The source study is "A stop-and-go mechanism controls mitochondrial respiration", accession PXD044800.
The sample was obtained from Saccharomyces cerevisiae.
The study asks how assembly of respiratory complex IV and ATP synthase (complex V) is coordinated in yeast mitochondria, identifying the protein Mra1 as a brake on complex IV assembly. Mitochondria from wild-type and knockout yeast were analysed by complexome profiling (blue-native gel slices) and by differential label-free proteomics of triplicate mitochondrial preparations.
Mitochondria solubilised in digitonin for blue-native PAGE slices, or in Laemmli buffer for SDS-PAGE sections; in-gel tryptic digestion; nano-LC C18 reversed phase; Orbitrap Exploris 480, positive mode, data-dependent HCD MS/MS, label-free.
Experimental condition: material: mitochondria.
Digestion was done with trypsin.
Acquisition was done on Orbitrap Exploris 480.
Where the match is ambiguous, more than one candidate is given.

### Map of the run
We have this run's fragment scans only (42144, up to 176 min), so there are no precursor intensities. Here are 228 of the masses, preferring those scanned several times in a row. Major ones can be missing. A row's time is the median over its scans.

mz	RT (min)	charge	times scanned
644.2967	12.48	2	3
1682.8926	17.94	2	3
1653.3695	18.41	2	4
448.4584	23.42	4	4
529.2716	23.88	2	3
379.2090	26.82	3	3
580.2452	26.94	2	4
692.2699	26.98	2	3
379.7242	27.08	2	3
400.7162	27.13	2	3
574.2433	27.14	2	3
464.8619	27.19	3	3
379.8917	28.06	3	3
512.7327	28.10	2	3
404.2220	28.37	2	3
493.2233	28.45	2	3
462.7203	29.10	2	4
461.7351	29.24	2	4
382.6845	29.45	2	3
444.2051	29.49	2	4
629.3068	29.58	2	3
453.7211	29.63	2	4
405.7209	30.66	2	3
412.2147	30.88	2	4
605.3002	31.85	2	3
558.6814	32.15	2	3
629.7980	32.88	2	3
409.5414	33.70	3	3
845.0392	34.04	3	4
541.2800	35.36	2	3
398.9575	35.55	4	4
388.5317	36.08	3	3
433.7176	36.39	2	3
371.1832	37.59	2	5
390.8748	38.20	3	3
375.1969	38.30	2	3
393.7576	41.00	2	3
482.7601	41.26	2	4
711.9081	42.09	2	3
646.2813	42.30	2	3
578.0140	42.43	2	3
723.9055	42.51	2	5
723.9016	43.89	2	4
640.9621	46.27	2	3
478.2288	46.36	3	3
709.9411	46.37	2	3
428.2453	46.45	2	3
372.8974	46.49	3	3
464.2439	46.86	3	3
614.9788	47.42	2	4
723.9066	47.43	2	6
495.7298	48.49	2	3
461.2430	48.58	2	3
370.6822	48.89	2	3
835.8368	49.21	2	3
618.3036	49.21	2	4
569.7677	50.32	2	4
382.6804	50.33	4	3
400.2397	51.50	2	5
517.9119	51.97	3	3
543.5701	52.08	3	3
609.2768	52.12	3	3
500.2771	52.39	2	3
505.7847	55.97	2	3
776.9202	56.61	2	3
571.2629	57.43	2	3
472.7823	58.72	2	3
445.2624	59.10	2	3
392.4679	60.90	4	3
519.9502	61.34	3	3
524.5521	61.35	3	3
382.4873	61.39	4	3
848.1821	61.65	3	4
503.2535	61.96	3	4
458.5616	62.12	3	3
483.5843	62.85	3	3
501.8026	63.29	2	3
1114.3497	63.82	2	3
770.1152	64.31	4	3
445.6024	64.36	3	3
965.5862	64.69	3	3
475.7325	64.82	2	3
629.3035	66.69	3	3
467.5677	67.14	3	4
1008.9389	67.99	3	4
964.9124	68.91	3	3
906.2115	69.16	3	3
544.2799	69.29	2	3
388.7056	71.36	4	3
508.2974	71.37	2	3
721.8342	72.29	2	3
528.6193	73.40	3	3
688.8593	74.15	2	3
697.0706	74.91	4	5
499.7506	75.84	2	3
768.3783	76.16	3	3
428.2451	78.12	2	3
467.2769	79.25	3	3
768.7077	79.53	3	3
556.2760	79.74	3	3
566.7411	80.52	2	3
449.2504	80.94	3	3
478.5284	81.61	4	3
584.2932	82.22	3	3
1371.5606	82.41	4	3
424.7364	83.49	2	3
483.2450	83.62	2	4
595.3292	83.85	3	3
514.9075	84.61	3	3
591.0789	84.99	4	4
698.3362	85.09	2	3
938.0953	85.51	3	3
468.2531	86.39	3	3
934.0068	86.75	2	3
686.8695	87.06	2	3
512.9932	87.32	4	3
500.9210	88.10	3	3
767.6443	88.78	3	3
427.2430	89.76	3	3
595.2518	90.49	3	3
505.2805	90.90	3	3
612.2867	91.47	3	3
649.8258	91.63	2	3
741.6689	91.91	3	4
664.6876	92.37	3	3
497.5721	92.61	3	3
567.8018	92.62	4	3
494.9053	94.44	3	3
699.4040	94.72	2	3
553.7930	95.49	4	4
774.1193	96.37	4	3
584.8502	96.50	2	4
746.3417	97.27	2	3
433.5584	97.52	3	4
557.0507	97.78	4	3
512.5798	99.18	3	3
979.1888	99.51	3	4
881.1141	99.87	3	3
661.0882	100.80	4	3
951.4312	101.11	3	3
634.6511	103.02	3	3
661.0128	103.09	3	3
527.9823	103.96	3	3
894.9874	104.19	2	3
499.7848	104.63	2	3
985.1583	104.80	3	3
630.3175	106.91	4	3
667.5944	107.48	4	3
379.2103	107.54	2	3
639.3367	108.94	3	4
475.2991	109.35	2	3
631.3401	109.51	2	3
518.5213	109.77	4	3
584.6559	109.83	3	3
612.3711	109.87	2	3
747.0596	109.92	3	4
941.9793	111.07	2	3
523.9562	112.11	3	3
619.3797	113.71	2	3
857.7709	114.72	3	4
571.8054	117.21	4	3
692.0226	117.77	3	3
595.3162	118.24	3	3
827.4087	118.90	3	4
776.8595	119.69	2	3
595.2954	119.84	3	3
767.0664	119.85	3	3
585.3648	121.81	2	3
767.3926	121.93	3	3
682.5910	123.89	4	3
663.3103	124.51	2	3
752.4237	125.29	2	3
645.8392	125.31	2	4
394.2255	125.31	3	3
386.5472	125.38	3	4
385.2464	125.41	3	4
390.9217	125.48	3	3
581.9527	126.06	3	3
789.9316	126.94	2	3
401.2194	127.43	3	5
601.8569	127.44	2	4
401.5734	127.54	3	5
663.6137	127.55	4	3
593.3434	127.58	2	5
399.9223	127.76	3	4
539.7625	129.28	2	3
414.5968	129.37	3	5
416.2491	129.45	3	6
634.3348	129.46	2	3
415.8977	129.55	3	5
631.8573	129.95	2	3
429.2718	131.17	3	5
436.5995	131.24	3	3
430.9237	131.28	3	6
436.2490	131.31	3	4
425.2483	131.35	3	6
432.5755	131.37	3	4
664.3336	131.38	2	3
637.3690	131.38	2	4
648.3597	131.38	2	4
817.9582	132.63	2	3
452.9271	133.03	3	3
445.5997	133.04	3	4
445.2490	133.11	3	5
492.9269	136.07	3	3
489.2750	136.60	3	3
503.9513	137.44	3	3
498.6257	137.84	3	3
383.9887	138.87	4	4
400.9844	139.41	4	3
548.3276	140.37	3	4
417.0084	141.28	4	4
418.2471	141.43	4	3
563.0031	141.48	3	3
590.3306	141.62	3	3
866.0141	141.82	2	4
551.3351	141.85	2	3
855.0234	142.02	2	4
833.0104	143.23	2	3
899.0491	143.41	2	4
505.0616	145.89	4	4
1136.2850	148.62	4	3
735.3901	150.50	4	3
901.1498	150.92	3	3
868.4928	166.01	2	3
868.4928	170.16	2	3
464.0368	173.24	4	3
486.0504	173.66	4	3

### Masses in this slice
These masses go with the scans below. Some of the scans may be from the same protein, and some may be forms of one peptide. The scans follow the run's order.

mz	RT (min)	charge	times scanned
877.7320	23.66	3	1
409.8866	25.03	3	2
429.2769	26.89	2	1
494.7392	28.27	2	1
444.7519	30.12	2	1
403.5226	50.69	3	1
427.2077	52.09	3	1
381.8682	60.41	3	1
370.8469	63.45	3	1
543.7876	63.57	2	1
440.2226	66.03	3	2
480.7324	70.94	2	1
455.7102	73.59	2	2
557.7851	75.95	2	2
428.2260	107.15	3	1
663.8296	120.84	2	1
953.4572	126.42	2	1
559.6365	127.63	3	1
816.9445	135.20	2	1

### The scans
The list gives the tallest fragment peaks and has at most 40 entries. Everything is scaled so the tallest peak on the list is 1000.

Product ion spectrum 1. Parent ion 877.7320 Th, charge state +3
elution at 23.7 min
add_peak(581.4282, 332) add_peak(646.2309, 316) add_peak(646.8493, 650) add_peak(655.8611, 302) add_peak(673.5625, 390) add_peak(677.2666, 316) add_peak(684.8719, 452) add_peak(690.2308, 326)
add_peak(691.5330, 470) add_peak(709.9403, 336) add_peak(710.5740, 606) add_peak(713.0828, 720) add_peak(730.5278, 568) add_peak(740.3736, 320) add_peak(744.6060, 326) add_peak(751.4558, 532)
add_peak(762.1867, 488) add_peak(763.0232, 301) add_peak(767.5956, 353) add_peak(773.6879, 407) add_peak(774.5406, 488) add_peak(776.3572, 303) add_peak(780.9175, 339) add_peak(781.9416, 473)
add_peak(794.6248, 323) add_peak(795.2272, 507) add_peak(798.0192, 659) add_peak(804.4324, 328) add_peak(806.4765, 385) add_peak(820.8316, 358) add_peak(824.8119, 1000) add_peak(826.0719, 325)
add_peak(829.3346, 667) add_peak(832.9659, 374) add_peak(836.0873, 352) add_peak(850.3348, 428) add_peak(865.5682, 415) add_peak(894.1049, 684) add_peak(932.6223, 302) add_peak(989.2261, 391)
Ions assigned: -
Top candidate: unknown

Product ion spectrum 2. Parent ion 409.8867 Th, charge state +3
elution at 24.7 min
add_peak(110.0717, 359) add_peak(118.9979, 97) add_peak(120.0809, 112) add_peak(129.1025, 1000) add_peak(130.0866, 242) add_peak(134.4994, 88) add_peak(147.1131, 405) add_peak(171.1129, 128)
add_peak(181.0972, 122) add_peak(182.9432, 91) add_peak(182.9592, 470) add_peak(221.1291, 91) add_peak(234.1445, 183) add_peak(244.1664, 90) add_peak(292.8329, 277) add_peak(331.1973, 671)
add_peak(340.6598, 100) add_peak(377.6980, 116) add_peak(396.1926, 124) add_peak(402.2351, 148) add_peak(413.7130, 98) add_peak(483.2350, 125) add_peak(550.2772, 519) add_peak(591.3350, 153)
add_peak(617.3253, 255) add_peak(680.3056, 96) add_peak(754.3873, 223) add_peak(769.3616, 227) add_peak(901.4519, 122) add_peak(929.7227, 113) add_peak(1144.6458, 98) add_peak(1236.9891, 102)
Ions assigned:
110.07 immonium H
120.08 immonium F
129.10 y1-H2O
130.09 y1-NH3
147.11 y1
234.14 y2
331.20 y3
377.70 y7 2+
402.24 y4
413.71 b7 2+
483.24 internal-PTFH
550.28 y10 2+
617.33 y6
754.39 y7
901.45 y8
Top candidate: KPTFHNTAPSK (0.99)

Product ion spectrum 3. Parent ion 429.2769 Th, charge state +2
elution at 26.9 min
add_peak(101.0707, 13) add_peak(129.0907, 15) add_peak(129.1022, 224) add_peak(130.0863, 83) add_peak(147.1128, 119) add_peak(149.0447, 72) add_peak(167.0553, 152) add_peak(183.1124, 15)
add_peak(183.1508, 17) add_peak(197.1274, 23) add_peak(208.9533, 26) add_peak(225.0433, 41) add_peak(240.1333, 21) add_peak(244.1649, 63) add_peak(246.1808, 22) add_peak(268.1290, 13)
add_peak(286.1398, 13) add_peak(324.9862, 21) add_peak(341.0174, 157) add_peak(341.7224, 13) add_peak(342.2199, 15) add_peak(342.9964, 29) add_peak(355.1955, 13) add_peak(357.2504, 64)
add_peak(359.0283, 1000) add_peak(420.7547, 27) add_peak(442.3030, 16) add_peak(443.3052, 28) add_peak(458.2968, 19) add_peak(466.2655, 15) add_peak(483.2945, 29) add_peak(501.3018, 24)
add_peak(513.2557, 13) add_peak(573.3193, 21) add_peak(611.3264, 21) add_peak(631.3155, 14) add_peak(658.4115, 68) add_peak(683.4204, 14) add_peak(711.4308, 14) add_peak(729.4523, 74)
Ions assigned:
129.10 y1-H2O
130.09 y1-NH3
147.11 y1
183.11 b2-NH3
357.25 y3
458.30 y4
483.29 b5-H2O
501.30 b5
658.41 y6
711.43 b7
729.45 y7
Top candidate: KATVTPIK (0.99)

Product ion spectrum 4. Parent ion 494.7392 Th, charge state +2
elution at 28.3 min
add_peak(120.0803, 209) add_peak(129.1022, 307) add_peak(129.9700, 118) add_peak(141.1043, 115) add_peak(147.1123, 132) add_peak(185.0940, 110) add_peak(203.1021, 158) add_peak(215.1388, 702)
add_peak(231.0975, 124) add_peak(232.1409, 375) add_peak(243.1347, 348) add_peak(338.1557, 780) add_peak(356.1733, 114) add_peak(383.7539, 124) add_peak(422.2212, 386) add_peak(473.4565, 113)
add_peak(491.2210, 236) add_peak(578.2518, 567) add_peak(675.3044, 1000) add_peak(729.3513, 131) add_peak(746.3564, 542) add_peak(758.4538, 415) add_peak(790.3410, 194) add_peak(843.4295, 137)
Ions assigned:
185.09 internal-PS
215.14 a2
232.14 y2
243.13 b2
338.16 y7 2+
491.22 y5
578.25 y6
675.30 y7
Top candidate: EIAPSGSN[Deamidated]GR (0.98)

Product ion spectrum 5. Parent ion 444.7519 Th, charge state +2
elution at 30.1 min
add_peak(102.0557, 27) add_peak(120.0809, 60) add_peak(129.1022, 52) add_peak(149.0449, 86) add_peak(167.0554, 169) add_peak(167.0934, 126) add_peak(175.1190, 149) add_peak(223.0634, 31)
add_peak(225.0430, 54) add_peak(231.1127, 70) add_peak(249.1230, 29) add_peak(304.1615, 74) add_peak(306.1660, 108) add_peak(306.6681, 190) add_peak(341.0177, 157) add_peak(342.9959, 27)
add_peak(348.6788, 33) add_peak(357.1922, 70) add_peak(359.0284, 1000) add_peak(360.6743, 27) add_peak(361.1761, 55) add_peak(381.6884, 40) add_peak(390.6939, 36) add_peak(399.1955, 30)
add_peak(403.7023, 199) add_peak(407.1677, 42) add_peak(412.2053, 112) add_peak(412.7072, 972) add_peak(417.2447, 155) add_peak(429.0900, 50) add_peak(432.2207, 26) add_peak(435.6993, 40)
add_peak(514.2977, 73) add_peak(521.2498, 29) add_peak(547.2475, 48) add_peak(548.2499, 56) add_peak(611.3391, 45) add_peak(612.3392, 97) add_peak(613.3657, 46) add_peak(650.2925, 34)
Ions assigned:
129.10 y1-H2O
357.19 b3-H2O
417.24 y4
514.30 y5
613.37 y6
Top candidate: M[Oxidation]KVPNVGK (0.90)

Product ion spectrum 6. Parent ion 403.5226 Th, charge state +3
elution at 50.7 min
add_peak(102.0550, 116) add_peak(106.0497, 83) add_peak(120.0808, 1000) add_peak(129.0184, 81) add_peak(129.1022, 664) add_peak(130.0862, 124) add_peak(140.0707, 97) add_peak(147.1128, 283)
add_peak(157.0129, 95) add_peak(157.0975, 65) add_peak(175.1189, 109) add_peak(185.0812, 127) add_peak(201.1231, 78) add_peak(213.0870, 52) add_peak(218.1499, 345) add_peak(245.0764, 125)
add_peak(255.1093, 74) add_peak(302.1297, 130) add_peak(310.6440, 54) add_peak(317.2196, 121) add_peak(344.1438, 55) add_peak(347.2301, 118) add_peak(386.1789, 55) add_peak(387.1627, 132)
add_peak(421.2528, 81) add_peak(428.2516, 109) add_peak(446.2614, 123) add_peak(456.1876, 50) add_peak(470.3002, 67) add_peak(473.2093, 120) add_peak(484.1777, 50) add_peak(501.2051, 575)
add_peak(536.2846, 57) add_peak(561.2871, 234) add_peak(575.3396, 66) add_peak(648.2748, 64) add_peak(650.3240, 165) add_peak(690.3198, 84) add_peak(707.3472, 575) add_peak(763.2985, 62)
Ions assigned:
102.06 immonium E
120.08 immonium F
129.10 y1-H2O
130.09 y1-NH3
147.11 y1
185.08 b3-H2O 2+
201.12 y2-NH3
218.15 y2
245.08 internal-DE
255.11 b2-NH3
317.22 y3
344.14 internal-DEV
386.18 internal-RDN
387.16 b3
428.25 y4-H2O
446.26 y4
473.21 a4
484.18 b4-NH3
501.21 b4
561.29 y5
648.27 b5
763.30 b6
Top candidate: DRDNFDEVAK (0.99)

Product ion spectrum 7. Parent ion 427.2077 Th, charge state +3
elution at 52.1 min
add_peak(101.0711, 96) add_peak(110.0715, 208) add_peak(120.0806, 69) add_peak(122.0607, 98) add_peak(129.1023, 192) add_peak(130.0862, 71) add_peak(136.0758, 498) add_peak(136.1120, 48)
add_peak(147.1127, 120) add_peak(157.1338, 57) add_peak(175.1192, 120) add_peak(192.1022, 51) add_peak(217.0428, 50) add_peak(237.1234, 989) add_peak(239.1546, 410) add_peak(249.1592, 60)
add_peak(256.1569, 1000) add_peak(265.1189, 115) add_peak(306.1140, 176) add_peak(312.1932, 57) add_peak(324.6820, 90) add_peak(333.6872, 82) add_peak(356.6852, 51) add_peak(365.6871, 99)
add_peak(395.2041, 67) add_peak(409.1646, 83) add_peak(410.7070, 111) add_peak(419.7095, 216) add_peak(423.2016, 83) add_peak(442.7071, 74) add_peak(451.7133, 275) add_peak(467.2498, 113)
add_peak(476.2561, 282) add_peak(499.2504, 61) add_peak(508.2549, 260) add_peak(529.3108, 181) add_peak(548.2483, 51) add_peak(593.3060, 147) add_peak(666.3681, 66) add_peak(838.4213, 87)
Ions assigned:
110.07 immonium H
136.08 immonium Y
175.12 y1
237.12 a2
265.12 b2
333.69 y6-CH4SO 2+
356.69 y6-H2O 2+
365.69 y6 2+
419.71 y8-CH4SO 2+
423.20 y7 2+
442.71 y8-H2O 2+
451.71 y8 2+
476.26 y9-CH4SO 2+
499.25 y9-H2O 2+
508.25 y9 2+
529.31 y5-CH4SO
593.31 y5
666.37 y6-CH4SO
838.42 y8-CH4SO
Top candidate: TYLGDHTM[Oxidation]AVR (0.99)

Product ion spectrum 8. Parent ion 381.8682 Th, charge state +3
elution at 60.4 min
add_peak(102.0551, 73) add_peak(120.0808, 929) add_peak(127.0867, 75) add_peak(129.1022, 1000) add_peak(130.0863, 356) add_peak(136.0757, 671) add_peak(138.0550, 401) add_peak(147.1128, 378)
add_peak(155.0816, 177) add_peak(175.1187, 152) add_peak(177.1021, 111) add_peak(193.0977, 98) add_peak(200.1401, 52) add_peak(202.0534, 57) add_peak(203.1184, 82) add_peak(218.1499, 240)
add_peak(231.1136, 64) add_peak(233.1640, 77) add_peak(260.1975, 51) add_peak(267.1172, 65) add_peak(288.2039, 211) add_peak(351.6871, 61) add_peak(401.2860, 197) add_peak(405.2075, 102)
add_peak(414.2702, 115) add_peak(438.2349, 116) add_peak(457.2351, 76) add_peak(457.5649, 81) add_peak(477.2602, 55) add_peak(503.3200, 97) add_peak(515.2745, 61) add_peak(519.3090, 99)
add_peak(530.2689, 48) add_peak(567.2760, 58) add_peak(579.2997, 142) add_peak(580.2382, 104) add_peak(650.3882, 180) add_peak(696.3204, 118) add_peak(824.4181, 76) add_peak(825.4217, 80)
Ions assigned:
136.08 immonium Y
175.12 y1
288.20 y2
401.29 y3
580.24 b5
Top candidate: DVH[Carbamidomethyl]NGYILR (0.60); alternatively D[Carbamidomethyl]VHNGYILR (0.05)

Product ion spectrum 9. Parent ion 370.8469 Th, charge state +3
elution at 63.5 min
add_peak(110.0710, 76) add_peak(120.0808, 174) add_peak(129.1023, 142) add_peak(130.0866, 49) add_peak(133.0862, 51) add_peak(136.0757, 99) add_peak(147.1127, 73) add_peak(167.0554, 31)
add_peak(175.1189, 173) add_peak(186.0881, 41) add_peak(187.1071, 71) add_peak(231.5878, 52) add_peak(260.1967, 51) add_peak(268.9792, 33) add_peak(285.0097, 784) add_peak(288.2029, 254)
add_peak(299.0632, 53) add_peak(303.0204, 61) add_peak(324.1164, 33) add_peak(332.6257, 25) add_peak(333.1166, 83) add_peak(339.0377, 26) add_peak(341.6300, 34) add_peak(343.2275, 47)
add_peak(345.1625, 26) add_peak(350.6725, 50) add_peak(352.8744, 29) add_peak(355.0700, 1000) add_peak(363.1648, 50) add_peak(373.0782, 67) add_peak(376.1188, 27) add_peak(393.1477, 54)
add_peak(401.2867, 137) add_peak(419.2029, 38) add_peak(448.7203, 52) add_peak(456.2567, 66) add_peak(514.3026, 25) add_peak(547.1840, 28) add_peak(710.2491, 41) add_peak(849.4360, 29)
Ions assigned:
110.07 immonium H
136.08 immonium Y
175.12 y1
288.20 y2
376.12 b3
401.29 y3
547.18 b5
710.25 b6
Top candidate: DVHNGYILR + an aluminium ion in place of three protons (+23.958 Da) (site open) (0.90)

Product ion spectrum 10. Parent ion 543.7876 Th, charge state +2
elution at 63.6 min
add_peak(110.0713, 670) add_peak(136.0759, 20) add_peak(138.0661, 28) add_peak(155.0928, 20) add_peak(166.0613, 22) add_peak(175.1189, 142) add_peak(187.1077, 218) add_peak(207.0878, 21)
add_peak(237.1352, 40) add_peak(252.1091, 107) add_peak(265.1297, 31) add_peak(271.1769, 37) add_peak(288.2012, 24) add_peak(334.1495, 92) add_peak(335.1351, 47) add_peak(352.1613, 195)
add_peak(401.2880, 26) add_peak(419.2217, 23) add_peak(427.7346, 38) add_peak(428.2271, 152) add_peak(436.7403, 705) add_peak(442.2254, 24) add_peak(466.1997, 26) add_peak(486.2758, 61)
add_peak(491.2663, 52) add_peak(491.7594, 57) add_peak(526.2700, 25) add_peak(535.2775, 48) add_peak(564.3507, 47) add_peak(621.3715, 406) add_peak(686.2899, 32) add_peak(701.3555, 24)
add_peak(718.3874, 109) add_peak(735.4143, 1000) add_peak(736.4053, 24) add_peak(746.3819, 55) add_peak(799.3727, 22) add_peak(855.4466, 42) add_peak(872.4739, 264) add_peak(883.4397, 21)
Compared with scan 9, the neutral mass is about 23.96 Da lighter. The peaks in common include scan 9's y1, y2 and y3. Shifted by that mass: scan 9's b3 to 352.16, b6 to 686.29.
Ions assigned:
110.07 immonium H
136.08 immonium Y
175.12 y1
187.11 a2
237.14 internal-VH
252.11 internal-HN
271.18 y2-NH3
288.20 y2
334.15 b3-H2O
335.14 b6-NH3 2+
352.16 b3
401.29 y3
428.23 y7-NH3 2+
436.74 y7 2+
466.20 b4
486.28 y8 2+
535.28 precursor-NH3 2+
564.35 y4
621.37 y5
686.29 b6
718.39 y6-NH3
735.41 y6
799.37 b7
855.45 y7-NH3
872.47 y7
Top candidate: DVHNGYILR (0.99)

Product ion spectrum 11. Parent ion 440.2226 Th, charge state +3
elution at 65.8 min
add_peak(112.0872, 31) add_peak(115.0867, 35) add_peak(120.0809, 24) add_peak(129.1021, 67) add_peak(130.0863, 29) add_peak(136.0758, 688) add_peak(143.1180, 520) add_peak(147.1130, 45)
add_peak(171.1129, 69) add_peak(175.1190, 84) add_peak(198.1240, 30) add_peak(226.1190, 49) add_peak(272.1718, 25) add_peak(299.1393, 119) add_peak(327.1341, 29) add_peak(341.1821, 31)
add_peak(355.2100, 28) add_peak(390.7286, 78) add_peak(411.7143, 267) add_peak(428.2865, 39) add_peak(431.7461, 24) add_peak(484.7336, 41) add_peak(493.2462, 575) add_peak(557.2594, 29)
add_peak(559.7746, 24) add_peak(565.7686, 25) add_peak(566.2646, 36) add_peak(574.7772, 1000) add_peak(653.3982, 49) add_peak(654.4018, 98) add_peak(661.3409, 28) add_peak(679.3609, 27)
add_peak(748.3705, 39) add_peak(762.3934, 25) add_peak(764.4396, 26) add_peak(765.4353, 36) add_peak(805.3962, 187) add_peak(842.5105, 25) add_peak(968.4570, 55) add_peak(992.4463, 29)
Ions assigned:
112.09 immonium R-NH3
136.08 immonium Y
143.12 a2
171.11 b2
175.12 y1
272.17 y2
299.14 internal-YY-CO
327.13 internal-YY
411.71 y7 2+
484.73 y8-NH3 2+
493.25 y8 2+
565.77 y9-H2O 2+
566.26 y9-NH3 2+
574.78 y9 2+
661.34 y5-NH3
748.37 y6-NH3
805.40 y7-NH3
968.46 y8-NH3
Top candidate: GLYYGSYRSPR (0.99)

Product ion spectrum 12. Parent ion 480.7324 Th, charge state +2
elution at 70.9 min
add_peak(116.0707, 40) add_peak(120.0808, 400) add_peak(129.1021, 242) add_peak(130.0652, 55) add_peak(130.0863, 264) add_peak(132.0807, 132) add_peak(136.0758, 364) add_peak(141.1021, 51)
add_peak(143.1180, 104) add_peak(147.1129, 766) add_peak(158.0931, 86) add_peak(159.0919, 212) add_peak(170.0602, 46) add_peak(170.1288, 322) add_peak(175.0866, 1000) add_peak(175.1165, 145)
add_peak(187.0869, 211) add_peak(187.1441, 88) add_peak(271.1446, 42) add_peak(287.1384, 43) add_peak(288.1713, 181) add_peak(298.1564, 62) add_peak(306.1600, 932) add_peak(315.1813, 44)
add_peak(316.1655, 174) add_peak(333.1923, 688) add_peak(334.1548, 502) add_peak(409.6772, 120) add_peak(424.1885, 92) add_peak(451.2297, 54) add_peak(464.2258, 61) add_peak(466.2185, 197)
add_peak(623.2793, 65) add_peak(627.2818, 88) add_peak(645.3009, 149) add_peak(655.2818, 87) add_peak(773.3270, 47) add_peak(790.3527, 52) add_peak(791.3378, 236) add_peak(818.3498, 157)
Ions assigned:
136.08 immonium Y
143.12 a2
158.09 y1-NH3
175.12 y1
316.17 b3-H2O
464.23 y4
623.28 b6
627.28 y5
773.33 y6-NH3
790.35 y6
Top candidate: GLYYGS[Dehydrated]YR (0.30)

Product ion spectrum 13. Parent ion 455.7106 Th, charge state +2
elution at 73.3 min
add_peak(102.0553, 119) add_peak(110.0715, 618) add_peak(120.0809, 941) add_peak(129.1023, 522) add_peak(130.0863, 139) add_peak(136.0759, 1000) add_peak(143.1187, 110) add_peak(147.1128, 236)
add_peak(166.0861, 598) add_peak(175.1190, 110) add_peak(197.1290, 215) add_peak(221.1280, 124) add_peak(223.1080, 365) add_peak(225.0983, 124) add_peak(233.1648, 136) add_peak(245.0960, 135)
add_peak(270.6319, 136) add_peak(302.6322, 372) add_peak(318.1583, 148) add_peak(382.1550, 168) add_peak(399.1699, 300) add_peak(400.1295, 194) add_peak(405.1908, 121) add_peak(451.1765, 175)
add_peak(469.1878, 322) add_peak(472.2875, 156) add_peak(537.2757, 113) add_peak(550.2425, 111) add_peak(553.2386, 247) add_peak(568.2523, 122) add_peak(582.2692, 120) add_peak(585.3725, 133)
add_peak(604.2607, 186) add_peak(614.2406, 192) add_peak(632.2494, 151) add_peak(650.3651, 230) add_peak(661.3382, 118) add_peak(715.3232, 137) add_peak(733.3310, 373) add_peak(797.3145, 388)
Ions assigned:
110.07 immonium H
120.08 immonium F
136.08 immonium Y
166.09 y1
225.10 internal-HS
245.10 internal-PM[Oxidation]
382.16 internal-PM[Oxidation]H
399.17 y6 2+
469.19 internal-PM[Oxidation]HS
553.24 y4
582.27 b5
632.25 internal-PM[Oxidation]HSY
733.33 y6-CH4SO
Top candidate: IPM[Oxidation]HSYF (0.95)

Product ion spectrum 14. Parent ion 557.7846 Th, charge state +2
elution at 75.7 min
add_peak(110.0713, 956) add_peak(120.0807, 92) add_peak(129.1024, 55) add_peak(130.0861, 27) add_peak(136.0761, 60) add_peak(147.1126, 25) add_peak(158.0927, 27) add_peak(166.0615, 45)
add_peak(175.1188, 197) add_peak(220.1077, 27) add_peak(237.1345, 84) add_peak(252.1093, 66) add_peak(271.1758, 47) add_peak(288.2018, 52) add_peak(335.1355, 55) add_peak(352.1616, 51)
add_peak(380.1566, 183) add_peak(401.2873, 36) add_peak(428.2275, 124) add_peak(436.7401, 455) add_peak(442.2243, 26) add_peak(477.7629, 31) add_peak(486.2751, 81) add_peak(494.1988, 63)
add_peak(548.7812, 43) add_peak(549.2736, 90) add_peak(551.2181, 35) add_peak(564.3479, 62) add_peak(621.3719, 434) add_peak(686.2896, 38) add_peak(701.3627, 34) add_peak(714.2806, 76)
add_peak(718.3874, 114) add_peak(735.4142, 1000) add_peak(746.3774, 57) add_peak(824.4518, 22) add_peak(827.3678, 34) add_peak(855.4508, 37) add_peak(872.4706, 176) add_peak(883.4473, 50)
Compared with scan 10, this peptide measures about 27.99 Da heavier. Recurring here: that scan's y2, y3, y4, y5, y6, y7, y7 2+ and y8 2+. Shifted by that mass: scan 10's b3 to 380.16, b4 to 494.20, b6 to 714.28, b7 to 827.37.
Ions assigned:
110.07 immonium H
136.08 immonium Y
158.09 y1-NH3
175.12 y1
237.13 internal-VH
252.11 internal-HN
271.18 y2-NH3
288.20 y2
335.14 internal-NGY
352.16 a3
380.16 b3
401.29 y3
428.23 y7-NH3 2+
436.74 y7 2+
477.76 y8-NH3 2+
486.28 y8 2+
494.20 b4
548.78 precursor-H2O 2+
549.27 precursor-NH3 2+
551.22 b5
564.35 y4
621.37 y5
686.29 a6
714.28 b6
718.39 y6-NH3
735.41 y6
827.37 b7
855.45 y7-NH3
872.47 y7
Top candidate: [Formyl]-DVHNGYILR (0.90)

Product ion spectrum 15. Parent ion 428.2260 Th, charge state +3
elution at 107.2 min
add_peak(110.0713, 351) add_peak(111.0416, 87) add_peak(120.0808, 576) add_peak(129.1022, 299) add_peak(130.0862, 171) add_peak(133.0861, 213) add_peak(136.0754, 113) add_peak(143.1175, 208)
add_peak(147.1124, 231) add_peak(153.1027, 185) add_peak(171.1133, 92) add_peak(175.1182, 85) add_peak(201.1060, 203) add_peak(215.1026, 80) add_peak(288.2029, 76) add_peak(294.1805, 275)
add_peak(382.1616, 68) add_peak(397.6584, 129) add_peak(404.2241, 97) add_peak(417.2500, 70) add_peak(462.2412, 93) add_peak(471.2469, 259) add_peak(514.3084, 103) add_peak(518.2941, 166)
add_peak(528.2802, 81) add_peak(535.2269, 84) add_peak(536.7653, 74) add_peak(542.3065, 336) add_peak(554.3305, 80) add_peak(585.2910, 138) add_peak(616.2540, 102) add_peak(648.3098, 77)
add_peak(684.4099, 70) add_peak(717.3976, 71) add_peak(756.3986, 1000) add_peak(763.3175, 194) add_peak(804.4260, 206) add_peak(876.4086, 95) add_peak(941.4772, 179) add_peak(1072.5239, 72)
Ions assigned:
110.07 immonium H
120.08 immonium F
129.10 y1-H2O
130.09 y1-NH3
136.08 immonium Y
147.11 y1
294.18 y2
462.24 y7-H2O 2+
471.25 y7 2+
535.23 internal-HSYF
536.77 y8 2+
554.33 y4
585.29 y9 2+
616.25 internal-PMHSY
717.40 y5
763.32 internal-PMHSYF
804.43 y6
876.41 b7
941.48 y7
1072.52 y8
Top candidate: IPMHSYFIFK (0.99)

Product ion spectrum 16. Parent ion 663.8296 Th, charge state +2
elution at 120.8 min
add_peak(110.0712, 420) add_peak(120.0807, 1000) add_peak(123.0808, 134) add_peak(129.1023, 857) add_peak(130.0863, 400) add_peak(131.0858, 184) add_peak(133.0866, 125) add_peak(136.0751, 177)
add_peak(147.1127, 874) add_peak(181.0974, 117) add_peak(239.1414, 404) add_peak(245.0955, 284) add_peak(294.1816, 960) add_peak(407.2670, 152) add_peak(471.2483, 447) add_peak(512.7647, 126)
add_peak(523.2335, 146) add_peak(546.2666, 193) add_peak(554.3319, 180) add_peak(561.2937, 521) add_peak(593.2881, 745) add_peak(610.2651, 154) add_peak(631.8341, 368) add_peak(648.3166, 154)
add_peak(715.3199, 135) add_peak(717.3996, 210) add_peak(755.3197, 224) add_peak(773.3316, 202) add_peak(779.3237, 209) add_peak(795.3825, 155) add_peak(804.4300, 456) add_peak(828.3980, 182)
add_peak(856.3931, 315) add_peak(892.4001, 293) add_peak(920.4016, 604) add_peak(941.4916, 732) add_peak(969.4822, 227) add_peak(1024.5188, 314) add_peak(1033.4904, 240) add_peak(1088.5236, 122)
Compared with scan 15, the neutral mass is about 43.99 Da heavier. The peaks in common include scan 15's y1, y2, y4, y5, y6, y7 and y7 2+. Shifted by that mass: that scan's b7 to 920.40.
Ions assigned:
110.07 immonium H
120.08 immonium F
129.10 y1-H2O
130.09 y1-NH3
136.08 immonium Y
147.11 y1
239.14 b2
245.10 internal-PM[Oxidation]
294.18 y2
407.27 y3
471.25 y7 2+
523.23 b4
546.27 b5-CH4SO
554.33 y4
561.29 y9-CH4SO 2+
593.29 y9 2+
610.27 b5
631.83 precursor-CH4SO 2+
717.40 y5
755.32 b6-H2O
773.33 b6
779.32 internal-PM[Oxidation]HSYF
804.43 y6
892.40 a7
920.40 b7
941.49 y7
969.48 b8-CH4SO
1033.49 b8
1088.52 y8
Top candidate: [Formyl]-IPM[Oxidation]HSYFIFK (0.85)

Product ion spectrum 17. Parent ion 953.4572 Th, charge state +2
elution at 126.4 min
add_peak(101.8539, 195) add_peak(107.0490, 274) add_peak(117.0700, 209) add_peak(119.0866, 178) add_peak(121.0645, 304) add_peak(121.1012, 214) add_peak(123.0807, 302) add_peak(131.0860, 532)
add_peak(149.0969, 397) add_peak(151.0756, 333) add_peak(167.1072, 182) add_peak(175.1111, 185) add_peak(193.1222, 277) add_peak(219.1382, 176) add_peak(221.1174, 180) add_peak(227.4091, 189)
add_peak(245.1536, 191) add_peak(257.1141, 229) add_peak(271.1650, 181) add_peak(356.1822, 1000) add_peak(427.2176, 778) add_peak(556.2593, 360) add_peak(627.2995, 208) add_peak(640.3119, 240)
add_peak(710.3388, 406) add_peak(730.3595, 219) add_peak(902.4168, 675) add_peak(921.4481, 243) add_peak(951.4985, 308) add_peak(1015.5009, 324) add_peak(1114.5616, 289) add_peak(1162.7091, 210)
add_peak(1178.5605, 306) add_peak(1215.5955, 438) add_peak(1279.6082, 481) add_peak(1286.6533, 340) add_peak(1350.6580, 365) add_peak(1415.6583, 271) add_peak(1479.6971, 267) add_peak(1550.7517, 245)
Ions assigned:
257.11 b2
356.18 b3
427.22 b4
556.26 b5
627.30 b6
640.31 y11 2+
710.34 b7-H2O
730.36 y6
902.42 y8
951.50 y9-CH4SO
1015.50 y9
1114.56 y10-CH4SO
1178.56 y10
1279.61 y11
1286.65 y12-CH4SO
1350.66 y12
1479.70 y13
1550.75 y14
Top candidate: [Formyl]-DIVAEATYLGDHTM[Oxidation]AVR (0.85)

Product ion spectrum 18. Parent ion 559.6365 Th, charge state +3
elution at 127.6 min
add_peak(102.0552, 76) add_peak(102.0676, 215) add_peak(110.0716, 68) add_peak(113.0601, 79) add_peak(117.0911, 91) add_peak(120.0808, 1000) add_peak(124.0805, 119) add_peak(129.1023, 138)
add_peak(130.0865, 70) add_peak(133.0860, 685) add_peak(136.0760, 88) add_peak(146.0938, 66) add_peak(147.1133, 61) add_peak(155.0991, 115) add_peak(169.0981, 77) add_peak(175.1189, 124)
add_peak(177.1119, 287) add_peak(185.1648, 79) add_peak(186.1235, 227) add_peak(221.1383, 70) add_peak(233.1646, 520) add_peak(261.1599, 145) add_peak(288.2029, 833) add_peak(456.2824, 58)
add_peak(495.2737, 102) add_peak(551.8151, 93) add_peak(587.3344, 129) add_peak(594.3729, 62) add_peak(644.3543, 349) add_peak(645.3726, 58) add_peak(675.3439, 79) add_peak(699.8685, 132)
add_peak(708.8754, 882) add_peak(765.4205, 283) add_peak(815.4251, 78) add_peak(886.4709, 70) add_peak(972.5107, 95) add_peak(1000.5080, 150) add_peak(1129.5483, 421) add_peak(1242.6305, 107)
Ions assigned:
102.06 immonium E
120.08 immonium F
175.12 y1
233.16 a2
261.16 b2
288.20 y2
495.27 y8 2+
551.82 y9 2+
587.33 y10 2+
644.35 y11 2+
699.87 y12-H2O 2+
708.88 y12 2+
765.42 y13 2+
972.51 b9-NH3
Top candidate: FLENAISTIREDLR (0.99)

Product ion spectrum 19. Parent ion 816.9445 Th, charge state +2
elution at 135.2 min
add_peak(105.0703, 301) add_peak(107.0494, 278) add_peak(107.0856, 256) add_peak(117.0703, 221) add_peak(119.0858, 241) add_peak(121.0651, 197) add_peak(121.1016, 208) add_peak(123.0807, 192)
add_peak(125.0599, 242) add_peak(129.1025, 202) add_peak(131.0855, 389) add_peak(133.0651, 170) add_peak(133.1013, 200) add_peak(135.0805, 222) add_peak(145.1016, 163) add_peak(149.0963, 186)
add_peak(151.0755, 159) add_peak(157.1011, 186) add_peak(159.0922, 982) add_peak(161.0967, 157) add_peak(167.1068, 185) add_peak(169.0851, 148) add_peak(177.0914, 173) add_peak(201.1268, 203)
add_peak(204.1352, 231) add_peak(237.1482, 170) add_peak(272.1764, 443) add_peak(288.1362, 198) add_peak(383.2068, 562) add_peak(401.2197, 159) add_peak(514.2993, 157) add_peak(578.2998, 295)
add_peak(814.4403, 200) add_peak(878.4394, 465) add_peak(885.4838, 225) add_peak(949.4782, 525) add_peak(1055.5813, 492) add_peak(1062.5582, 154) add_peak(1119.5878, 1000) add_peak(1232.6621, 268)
Ions assigned:
129.10 y1-H2O
159.09 immonium W
204.14 y2
288.14 internal-TW
383.21 b3-H2O
401.22 b3
514.30 b4
578.30 y6
814.44 y9-CH4SO
878.44 y9
885.48 y10-CH4SO
949.48 y10
1055.58 b10
1062.56 y11
1119.59 y12
1232.66 y13
Top candidate: ITWIGLASNVGM[Oxidation]AVGK (0.90)

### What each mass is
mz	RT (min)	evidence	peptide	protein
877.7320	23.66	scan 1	unknown	-
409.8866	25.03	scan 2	KPTFHNTAPSK	YKL023C-A
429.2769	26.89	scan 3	KATVTPIK	PDX1
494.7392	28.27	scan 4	EIAPSGSN[Deamidated]GR	PDX1
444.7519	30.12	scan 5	M[Oxidation]KVPNVGK	MMT2
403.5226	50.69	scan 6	DRDNFDEVAK	ETR1
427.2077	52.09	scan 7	TYLGDHTM[Oxidation]AVR	COX3
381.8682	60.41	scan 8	DVH[Carbamidomethyl]NGYILR (uncertain)	BI4 (or a close relative), if the peptide is right
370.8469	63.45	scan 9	DVHNGYILR + an aluminium ion in place of three protons (+23.958 Da) (site open)	BI4 (or a close relative)
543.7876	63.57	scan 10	DVHNGYILR	BI4 (or a close relative)
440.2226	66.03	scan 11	GLYYGSYRSPR	BI4 (or a close relative)
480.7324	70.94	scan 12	GLYYGS[Dehydrated]YR (only a guess)	BI4 (or a close relative), if the peptide is right
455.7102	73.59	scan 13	IPM[Oxidation]HSYF	BI4 (or a close relative)
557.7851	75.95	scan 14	[Formyl]-DVHNGYILR	BI4 (or a close relative)
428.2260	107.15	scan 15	IPMHSYFIFK	BI4 (or a close relative)
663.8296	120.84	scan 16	[Formyl]-IPM[Oxidation]HSYFIFK	BI4 (or a close relative)
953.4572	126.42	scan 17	[Formyl]-DIVAEATYLGDHTM[Oxidation]AVR	COX3
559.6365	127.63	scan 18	FLENAISTIREDLR	MMT2
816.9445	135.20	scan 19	ITWIGLASNVGM[Oxidation]AVGK	MMT2

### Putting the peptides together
- Scans 3 and 4: 2 peptides of Pyruvate dehydrogenase complex protein X component, mitochondrial (PDX1, P16451). These scans cover residues 150-157 and 191-200 of its 410 residues.
- Scans 5, 18 and 19: 3 peptides of Mitochondrial metal transporter 2 (MMT2, Q08970). These scans cover residues 132-147 and 421-442 of its 484 residues.
- Scans 7 and 17: 2 peptides of Cytochrome c oxidase subunit 3 (COX3, P00420). These scans cover residues 68-84 of its 269 residues.
- Scans 9, 10, 11, 13, 14, 15 and 16: 4 peptides of Intron-encoded RNA maturase bI4 (BI4, P03879). These scans cover residues 71-79, 100-110 and 219-228 of its 638 residues. Each could also come from a close relative. Scans 8 and 12 may belong here too.